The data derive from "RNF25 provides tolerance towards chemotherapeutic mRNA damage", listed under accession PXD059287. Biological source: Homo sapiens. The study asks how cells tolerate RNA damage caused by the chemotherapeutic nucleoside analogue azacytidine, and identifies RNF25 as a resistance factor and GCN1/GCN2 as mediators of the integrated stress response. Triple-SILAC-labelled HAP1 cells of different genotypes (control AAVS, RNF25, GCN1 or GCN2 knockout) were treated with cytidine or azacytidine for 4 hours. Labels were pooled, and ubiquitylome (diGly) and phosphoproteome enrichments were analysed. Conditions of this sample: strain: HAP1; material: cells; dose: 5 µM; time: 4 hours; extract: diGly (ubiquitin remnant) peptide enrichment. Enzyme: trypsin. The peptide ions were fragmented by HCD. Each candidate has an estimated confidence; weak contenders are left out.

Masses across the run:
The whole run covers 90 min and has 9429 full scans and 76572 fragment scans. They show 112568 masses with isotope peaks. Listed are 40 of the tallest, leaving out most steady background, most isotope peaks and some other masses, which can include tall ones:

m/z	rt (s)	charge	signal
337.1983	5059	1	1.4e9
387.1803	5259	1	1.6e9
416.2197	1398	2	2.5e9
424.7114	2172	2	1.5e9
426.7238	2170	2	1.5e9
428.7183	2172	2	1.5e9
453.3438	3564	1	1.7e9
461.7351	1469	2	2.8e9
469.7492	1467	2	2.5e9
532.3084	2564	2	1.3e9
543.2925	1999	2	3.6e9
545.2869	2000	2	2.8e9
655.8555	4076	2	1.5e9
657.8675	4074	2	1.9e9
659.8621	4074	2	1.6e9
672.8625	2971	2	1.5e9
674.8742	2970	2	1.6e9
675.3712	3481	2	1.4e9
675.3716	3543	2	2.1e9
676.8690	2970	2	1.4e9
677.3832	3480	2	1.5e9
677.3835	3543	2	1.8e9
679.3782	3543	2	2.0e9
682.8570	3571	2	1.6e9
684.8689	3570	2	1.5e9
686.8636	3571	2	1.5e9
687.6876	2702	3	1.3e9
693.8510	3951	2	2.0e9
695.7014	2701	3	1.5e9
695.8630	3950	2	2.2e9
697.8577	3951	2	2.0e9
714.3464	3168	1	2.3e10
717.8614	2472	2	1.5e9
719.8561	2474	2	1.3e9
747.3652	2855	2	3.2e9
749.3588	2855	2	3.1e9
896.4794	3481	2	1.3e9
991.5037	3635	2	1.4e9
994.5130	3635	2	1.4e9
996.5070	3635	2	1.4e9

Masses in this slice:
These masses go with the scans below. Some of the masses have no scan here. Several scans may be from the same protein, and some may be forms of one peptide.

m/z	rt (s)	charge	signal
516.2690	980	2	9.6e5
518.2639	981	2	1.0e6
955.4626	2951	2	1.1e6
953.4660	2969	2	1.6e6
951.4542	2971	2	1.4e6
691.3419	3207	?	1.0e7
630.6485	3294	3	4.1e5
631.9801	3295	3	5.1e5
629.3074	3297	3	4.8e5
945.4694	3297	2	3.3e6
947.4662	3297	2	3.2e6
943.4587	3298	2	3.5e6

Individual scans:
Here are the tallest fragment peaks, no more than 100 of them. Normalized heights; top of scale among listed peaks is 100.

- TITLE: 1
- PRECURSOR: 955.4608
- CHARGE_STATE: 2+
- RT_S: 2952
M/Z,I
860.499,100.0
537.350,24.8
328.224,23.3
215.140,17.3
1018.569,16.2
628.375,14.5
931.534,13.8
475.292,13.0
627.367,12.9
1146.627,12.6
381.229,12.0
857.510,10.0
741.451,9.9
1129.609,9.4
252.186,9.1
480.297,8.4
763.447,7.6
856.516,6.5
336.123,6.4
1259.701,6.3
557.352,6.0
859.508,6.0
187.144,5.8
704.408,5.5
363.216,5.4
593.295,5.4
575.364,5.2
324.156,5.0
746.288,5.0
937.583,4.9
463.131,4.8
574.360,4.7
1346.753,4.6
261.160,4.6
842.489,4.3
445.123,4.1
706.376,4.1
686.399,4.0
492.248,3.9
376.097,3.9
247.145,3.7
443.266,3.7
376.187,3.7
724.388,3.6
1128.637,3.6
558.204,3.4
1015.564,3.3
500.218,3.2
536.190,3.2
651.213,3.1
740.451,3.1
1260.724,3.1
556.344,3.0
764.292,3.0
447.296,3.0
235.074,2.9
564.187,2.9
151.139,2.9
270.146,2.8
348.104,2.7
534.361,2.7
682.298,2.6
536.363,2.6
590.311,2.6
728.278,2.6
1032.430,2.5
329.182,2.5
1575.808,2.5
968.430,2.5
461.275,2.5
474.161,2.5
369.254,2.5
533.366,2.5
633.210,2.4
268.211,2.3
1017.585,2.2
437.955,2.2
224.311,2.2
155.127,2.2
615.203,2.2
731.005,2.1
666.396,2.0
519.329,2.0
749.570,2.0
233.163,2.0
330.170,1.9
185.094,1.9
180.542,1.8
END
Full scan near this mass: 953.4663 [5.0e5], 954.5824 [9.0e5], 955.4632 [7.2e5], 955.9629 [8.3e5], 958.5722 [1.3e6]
Ion assignments: y1 +K[+8.0142] at 155.13, y2 +L at 268.21, y3 +T at 369.25, y5 +PA at 537.35, y6 +E at 666.40, y7 +P at 763.45, y8 +P at 860.50, y9 +A at 931.53, y10 +S at 1018.57, y11 +Q at 1146.63, y12 +I at 1259.70, y13 +S at 1346.75, b3 +TSM[+15.9949] at 336.12, b4 +C[+125.0477] at 564.19, b5 +S at 651.21, b6 +I at 764.29, y8-H2O at 842.49, y11-NH3 at 1129.61, b5-H2O at 633.21, b6-H2O at 746.29, b9-H2O at 1032.43, internal TL-CO at 187.14, internal TL at 215.14, internal SM[+15.9949] at 235.07, internal PAT at 270.15, internal PPE at 324.16, internal SIQ at 329.18, internal SM[+15.9949]C[+125.0477]-H2O at 445.12, internal SM[+15.9949]C[+125.0477] at 463.13, internal PPEPA at 492.25, internal PPEPAT at 593.30
Suggested sequence: TSM[+15.9949]C[+125.0477]SIQSAPPEPATLK[+8.0142] (probable)
Source protein: Isoform 5 of Calpastatin (CAST, P20810-5) (or a close relative)

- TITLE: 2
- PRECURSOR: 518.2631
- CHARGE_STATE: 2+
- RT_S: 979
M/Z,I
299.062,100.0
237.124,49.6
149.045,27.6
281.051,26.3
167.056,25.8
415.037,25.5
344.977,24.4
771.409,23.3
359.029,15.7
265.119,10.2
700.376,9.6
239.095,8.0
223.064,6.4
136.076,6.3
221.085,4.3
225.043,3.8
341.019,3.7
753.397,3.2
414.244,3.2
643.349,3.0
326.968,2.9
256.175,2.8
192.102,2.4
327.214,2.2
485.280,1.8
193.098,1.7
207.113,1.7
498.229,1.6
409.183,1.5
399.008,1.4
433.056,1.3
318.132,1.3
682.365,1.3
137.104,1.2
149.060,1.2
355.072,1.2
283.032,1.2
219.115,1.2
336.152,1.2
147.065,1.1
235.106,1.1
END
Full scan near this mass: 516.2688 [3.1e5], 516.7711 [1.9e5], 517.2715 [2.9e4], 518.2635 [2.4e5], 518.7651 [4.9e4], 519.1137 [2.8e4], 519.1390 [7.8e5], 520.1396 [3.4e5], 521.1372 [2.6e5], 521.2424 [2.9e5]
Ion assignments: y2 +TK(+8) at 256.18, y3 +A at 327.21, y4 +S at 414.24, y5 +A at 485.28, y7 +GT at 643.35, y8 +G at 700.38, y9 +A at 771.41, b2 +TY at 265.12, b3 +A at 336.15, y8-H2O at 682.37, y9-H2O at 753.40, a2 at 237.12, imm. Y at 136.08
Suggested sequence: TYAGGTASATK(+8) (confident)
Source protein: Isoform 5 of Calpastatin (CAST, P20810-5)

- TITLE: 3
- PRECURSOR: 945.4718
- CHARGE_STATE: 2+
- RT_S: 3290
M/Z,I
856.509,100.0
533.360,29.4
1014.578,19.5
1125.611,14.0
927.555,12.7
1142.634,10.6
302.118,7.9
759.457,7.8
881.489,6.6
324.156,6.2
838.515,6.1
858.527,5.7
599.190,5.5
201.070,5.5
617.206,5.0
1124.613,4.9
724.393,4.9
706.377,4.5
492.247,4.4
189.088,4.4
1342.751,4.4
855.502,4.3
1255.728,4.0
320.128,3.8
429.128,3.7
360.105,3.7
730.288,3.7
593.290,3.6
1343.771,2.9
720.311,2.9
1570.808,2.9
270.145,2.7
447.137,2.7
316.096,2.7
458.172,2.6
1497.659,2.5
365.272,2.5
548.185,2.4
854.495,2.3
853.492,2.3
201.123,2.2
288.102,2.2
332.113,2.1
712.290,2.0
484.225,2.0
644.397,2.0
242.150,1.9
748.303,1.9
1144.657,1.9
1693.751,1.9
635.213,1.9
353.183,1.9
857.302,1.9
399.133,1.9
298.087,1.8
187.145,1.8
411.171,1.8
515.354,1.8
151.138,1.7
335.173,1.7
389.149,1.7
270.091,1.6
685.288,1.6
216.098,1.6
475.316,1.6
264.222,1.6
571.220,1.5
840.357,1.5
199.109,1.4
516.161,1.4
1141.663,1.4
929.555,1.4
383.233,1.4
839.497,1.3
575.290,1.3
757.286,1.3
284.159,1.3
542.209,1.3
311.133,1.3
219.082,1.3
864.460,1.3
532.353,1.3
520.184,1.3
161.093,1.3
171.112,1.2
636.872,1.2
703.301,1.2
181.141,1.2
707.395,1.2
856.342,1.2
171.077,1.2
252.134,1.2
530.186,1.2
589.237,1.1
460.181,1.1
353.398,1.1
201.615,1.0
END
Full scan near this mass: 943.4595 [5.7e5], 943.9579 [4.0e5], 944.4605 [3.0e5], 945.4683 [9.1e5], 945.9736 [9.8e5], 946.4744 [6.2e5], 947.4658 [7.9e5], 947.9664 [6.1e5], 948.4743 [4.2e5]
Ion assignments: y1 +K[+4.0251] at 151.14, y2 +L at 264.22, y3 +T at 365.27, y5 +PA at 533.36, y7 +PE at 759.46, y8 +P at 856.51, y9 +A at 927.56, y10 +S at 1014.58, y11 +Q at 1142.63, y12 +I at 1255.73, y13 +S at 1342.75, y14 +C[+125.0477] at 1570.81, b2 +TS at 189.09, b3 +M at 320.13, b4 +C[+125.0477] at 548.19, b5 +S at 635.21, b6 +I at 748.30, y5-H2O at 515.35, y6-H2O at 644.40, y11-H2O at 1124.61, y11-NH3 at 1125.61, b2-H2O at 171.08, b3-H2O at 302.12, b5-H2O at 617.21, b6-H2O at 730.29, a2 at 161.09, a6 at 720.31, internal SM-H2O at 201.07, internal SI at 201.12, internal QS at 216.10, internal SM at 219.08, internal IQ at 242.15, internal PAT-H2O at 252.13, internal PAT at 270.15, internal C[+125.0477]S-CO at 288.10, internal C[+125.0477]S-H2O at 298.09, internal C[+125.0477]S at 316.10, internal PPE at 324.16, internal MC[+125.0477]-CO at 332.11, internal SAPP at 353.18, internal MC[+125.0477] at 360.11, internal SMC[+125.0477]-H2O at 429.13, internal SMC[+125.0477] at 447.14, internal PPEPA at 492.25, internal PPEPAT at 593.29
Suggested sequence: TSMC[+125.0477]SIQSAPPEPATLK[+4.0251] (probable)
Source protein: Isoform 5 of Calpastatin (CAST, P20810-5) (or a close relative)

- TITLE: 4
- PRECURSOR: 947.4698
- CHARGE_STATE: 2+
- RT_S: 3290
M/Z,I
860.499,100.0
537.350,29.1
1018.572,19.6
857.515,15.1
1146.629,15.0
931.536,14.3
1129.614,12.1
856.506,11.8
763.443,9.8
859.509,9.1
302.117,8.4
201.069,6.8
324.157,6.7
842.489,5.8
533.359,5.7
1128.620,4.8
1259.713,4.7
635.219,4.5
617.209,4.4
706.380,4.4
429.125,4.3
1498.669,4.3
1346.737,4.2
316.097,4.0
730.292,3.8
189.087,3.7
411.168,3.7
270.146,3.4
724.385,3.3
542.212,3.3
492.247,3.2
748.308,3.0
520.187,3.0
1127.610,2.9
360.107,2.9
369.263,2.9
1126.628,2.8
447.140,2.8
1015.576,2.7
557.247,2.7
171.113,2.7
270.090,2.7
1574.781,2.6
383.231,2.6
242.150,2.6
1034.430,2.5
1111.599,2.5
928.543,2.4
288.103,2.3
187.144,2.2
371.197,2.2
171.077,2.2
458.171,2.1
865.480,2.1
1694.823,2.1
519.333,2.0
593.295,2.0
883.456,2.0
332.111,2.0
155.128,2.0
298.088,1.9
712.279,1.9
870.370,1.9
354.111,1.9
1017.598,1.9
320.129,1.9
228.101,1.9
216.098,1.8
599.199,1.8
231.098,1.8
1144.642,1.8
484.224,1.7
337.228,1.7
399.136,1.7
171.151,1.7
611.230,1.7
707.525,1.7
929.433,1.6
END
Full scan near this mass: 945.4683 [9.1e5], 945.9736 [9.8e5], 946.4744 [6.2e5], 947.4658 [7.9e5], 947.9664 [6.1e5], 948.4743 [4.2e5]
Relative to scan 1, the neutral mass is about 15.98 Da lighter. Recurring here: scan 1's y5, y7, y8, y9, y10, y11, y12 and y13. Shifted by that mass: that scan's b5 to 635.22, b6 to 748.31.
Ion assignments: y1 +K[+8.0142] at 155.13, y3 +TL at 369.26, y5 +PA at 537.35, y7 +PE at 763.44, y8 +P at 860.50, y9 +A at 931.54, y10 +S at 1018.57, y11 +Q at 1146.63, y12 +I at 1259.71, y13 +S at 1346.74, b2 +TS at 189.09, b3 +M at 320.13, b5 +C[+125.0477]S at 635.22, b6 +I at 748.31, b9 +QSA at 1034.43, y8-H2O at 842.49, y11-H2O at 1128.62, b2-H2O at 171.08, b3-H2O at 302.12, b5-H2O at 617.21, b6-H2O at 730.29, internal QS at 216.10, internal IQ at 242.15, internal PAT at 270.15, internal C[+125.0477]S-CO at 288.10, internal C[+125.0477]S-H2O at 298.09, internal C[+125.0477]S at 316.10, internal PPE at 324.16, internal MC[+125.0477]-CO at 332.11, internal MC[+125.0477] at 360.11, internal PATL at 383.23, internal SMC[+125.0477]-H2O at 429.13, internal SMC[+125.0477] at 447.14, internal PPEPA at 492.25, internal PPEPAT at 593.30
Suggested sequence: TSMC[+125.0477]SIQSAPPEPATLK[+8.0142] (probable)
Source protein: Isoform 5 of Calpastatin (CAST, P20810-5) (or a close relative)

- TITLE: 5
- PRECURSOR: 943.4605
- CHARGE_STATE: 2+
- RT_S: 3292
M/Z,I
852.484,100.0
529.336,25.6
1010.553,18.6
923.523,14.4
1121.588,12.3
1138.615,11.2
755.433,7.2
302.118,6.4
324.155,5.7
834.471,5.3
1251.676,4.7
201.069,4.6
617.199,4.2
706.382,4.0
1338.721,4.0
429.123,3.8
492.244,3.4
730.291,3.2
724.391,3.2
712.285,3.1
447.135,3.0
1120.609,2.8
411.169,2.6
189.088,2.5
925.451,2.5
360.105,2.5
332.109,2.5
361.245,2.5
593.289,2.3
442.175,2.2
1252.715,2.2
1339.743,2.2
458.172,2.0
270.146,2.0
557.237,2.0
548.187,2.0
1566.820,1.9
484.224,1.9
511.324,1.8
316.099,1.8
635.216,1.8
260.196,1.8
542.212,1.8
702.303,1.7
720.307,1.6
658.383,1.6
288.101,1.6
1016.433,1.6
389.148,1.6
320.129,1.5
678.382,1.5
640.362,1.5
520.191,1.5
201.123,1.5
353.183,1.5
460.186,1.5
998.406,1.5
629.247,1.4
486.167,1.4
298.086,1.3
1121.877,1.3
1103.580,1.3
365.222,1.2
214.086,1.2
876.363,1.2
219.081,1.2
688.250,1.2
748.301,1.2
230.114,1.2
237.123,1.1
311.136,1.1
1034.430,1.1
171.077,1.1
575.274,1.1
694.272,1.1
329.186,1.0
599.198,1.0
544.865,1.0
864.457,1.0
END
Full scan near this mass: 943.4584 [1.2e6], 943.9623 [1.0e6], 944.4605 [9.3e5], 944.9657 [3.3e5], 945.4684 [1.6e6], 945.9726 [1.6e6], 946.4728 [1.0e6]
Compared with scan 3, the neutral mass is about 4.02 Da lighter. The peaks in common include scan 3's b2, b3, b4, b5 and b6. Moved by the same mass: that scan's y2 to 260.20, y3 to 361.25, y5 to 529.34, y7 to 755.43, y8 to 852.48.
Ion assignments: y2 +LK at 260.20, y3 +T at 361.25, y5 +PA at 529.34, y6 +E at 658.38, y7 +P at 755.43, y8 +P at 852.48, y9 +A at 923.52, y10 +S at 1010.55, y11 +Q at 1138.62, y13 +SI at 1338.72, b2 +TS at 189.09, b3 +M at 320.13, b4 +C[+125.0477] at 548.19, b5 +S at 635.22, b6 +I at 748.30, b7 +Q at 876.36, b9 +SA at 1034.43, y5-H2O at 511.32, y6-H2O at 640.36, y8-H2O at 834.47, y11-H2O at 1120.61, y11-NH3 at 1121.59, b2-H2O at 171.08, b3-H2O at 302.12, b5-H2O at 617.20, b6-H2O at 730.29, b9-H2O at 1016.43, a4 at 520.19, a6 at 720.31, internal SM-H2O at 201.07, internal SI at 201.12, internal SM at 219.08, internal PAT at 270.15, internal C[+125.0477]S-CO at 288.10, internal C[+125.0477]S-H2O at 298.09, internal C[+125.0477]S at 316.10, internal PPE at 324.16, internal MC[+125.0477]-CO at 332.11, internal SAPP at 353.18, internal MC[+125.0477] at 360.11, internal SMC[+125.0477] at 447.14, internal PPEPA at 492.24, internal C[+125.0477]SIQ at 557.24
Suggested sequence: TSMC[+125.0477]SIQSAPPEPATLK (probable)
Source protein: Isoform 5 of Calpastatin (CAST, P20810-5) (or a close relative)

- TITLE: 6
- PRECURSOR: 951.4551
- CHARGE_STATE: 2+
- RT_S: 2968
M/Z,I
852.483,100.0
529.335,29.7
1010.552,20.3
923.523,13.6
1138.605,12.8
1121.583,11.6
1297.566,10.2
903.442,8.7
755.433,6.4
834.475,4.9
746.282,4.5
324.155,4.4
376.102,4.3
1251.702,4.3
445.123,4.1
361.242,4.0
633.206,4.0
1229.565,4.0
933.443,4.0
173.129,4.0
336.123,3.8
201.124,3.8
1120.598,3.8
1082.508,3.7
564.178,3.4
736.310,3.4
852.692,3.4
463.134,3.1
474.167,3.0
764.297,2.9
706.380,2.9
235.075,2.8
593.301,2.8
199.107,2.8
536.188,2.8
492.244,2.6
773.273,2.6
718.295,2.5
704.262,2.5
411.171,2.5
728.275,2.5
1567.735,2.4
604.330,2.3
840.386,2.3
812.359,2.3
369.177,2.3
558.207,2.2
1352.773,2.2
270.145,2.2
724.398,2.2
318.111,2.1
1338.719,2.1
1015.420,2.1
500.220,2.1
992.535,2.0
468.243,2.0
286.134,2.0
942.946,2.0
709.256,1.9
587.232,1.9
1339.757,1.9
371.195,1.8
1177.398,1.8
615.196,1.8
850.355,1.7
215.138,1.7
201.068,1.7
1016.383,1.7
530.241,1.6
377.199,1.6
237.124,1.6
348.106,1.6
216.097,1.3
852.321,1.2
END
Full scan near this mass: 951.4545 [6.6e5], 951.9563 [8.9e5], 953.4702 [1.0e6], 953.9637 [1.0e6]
Against scan 1, this peptide measures about 8.01 Da lighter. Shared peaks include scan 1's b3, b4 and b6. Moved by the same mass: that scan's y3 to 361.24, y5 to 529.34, y7 to 755.43, y8 to 852.48, y9 to 923.52.
Ion assignments: y3 +TLK at 361.24, y5 +PA at 529.34, y7 +PE at 755.43, y8 +P at 852.48, y9 +A at 923.52, y10 +S at 1010.55, y11 +Q at 1138.61, y12 +I at 1251.70, y13 +S at 1338.72, b3 +TSM[+15.9949] at 336.12, b4 +C[+125.0477] at 564.18, b6 +SI at 764.30, y8-H2O at 834.48, y10-H2O at 992.54, y11-H2O at 1120.60, y11-NH3 at 1121.58, b3-H2O at 318.11, b5-H2O at 633.21, b6-H2O at 746.28, a4 at 536.19, p-NH3++ at 942.95, internal SI-CO at 173.13, internal SI at 201.12, internal TL at 215.14, internal QS at 216.10, internal SM[+15.9949] at 235.08, internal PAT at 270.15, internal PPE at 324.16, internal M[+15.9949]C[+125.0477]-CO at 348.11, internal M[+15.9949]C[+125.0477] at 376.10, internal SM[+15.9949]C[+125.0477]-H2O at 445.12, internal SM[+15.9949]C[+125.0477] at 463.13, internal PPEPA at 492.24
Suggested sequence: TSM[+15.9949]C[+125.0477]SIQSAPPEPATLK (probable)
Source protein: Isoform 5 of Calpastatin (CAST, P20810-5) (or a close relative)

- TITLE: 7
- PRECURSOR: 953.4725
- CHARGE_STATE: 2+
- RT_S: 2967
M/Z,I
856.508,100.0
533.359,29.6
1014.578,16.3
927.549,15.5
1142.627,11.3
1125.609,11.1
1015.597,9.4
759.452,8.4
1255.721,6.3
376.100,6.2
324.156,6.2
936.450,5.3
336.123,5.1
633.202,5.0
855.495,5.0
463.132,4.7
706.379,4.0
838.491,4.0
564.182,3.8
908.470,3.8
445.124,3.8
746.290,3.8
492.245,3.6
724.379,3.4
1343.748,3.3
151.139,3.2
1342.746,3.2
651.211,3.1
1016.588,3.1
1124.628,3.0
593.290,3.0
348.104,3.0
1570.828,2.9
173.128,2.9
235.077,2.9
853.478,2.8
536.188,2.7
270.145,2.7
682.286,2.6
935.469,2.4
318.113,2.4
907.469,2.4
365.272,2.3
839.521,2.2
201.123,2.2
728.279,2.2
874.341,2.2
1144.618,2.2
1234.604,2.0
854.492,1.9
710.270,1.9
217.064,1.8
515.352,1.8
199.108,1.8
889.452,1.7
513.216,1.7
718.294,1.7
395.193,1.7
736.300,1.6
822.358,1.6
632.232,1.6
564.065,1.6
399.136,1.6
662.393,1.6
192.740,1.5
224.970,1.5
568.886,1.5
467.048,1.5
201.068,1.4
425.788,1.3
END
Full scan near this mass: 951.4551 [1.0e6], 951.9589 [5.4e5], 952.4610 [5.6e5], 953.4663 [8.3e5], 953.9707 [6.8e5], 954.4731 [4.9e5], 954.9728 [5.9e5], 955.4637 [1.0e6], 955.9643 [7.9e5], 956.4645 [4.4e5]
Against scan 6, this peptide measures about 4.03 Da heavier. Recurring here: that scan's b3 and b4. Shifted by that mass: that scan's y3 to 365.27, y5 to 533.36, y7 to 759.45, y8 to 856.51, y9 to 927.55.
Ion assignments: y1 +K[+4.0251] at 151.14, y3 +TL at 365.27, y5 +PA at 533.36, y6 +E at 662.39, y7 +P at 759.45, y8 +P at 856.51, y9 +A at 927.55, y10 +S at 1014.58, y11 +Q at 1142.63, y12 +I at 1255.72, y13 +S at 1342.75, y14 +C[+125.0477] at 1570.83, b3 +TSM[+15.9949] at 336.12, b4 +C[+125.0477] at 564.18, b5 +S at 651.21, y5-H2O at 515.35, y8-H2O at 838.49, y11-H2O at 1124.63, y11-NH3 at 1125.61, b3-H2O at 318.11, b5-H2O at 633.20, b6-H2O at 746.29, b7-H2O at 874.34, a4 at 536.19, internal SI-CO at 173.13, internal SI at 201.12, internal SM[+15.9949]-H2O at 217.06, internal SM[+15.9949] at 235.08, internal PAT at 270.15, internal PPE at 324.16, internal M[+15.9949]C[+125.0477]-CO at 348.10, internal M[+15.9949]C[+125.0477] at 376.10, internal APPE at 395.19, internal SM[+15.9949]C[+125.0477]-H2O at 445.12, internal SM[+15.9949]C[+125.0477] at 463.13, internal PPEPA at 492.25, internal PPEPAT at 593.29, y13 13C at 1343.75
Suggested sequence: TSM[+15.9949]C[+125.0477]SIQSAPPEPATLK[+4.0251] (probable)
Source protein: Isoform 5 of Calpastatin (CAST, P20810-5) (or a close relative)

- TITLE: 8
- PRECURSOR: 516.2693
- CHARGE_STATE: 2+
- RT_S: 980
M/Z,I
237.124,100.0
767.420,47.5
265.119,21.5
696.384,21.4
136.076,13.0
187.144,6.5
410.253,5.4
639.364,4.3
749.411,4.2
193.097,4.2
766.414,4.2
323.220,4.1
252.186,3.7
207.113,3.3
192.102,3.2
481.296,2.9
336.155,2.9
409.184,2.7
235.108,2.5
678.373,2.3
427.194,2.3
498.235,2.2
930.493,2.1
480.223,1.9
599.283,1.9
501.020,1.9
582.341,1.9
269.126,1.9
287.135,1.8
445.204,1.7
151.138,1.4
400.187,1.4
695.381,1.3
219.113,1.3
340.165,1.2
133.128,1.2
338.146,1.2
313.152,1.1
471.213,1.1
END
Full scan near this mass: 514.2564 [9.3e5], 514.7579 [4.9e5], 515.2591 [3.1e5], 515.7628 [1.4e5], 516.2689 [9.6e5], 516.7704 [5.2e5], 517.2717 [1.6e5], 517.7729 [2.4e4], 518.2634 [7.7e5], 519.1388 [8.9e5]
Against scan 2, this peptide measures about 3.99 Da lighter. Recurring here: scan 2's b2 and b3. Shifted by that mass: scan 2's y2 to 252.19, y3 to 323.22, y4 to 410.25, y5 to 481.30, y7 to 639.36.
Ion assignments: y1 +K(+4) at 151.14, y2 +T at 252.19, y3 +A at 323.22, y4 +S at 410.25, y5 +A at 481.30, y6 +T at 582.34, y7 +G at 639.36, y8 +G at 696.38, y9 +A at 767.42, y10 +Y at 930.49, b2 +TY at 265.12, b3 +A at 336.16, y1-H2O at 133.13, y8-H2O at 678.37, y9-H2O at 749.41, a2 at 237.12, internal YA-CO at 207.11, internal YA at 235.11, internal AGGT at 287.14, imm. Y at 136.08
Suggested sequence: TYAGGTASATK(+4) (confident)
Source protein: Isoform 5 of Calpastatin (CAST, P20810-5)

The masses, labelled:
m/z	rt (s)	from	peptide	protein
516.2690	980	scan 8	TYAGGTASATK(+4)	CAST
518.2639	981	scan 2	TYAGGTASATK(+8)	CAST
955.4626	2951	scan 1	TSM[+15.9949]C[+125.0477]SIQSAPPEPATLK[+8.0142]	CAST (or a close relative)
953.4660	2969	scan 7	TSM[+15.9949]C[+125.0477]SIQSAPPEPATLK[+4.0251]	CAST (or a close relative)
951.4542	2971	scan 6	TSM[+15.9949]C[+125.0477]SIQSAPPEPATLK	CAST (or a close relative)
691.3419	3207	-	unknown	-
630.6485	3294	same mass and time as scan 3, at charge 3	TSMC[+125.0477]SIQSAPPEPATLK[+4.0251]	CAST (or a close relative)
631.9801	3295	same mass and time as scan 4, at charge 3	TSMC[+125.0477]SIQSAPPEPATLK[+8.0142]	CAST (or a close relative)
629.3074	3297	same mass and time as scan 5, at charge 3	TSMC[+125.0477]SIQSAPPEPATLK	CAST (or a close relative)
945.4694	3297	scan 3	TSMC[+125.0477]SIQSAPPEPATLK[+4.0251]	CAST (or a close relative)
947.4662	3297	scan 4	TSMC[+125.0477]SIQSAPPEPATLK[+8.0142]	CAST (or a close relative)
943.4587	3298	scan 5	TSMC[+125.0477]SIQSAPPEPATLK	CAST (or a close relative)

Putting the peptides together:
- Scans 1, 2, 3, 4, 5, 6, 7 and 8: 2 peptides of Isoform 5 of Calpastatin (CAST, P20810-5). These scans cover residues 60-70 and 458-474 of its 756 residues. 1 of the peptides could also come from a close relative.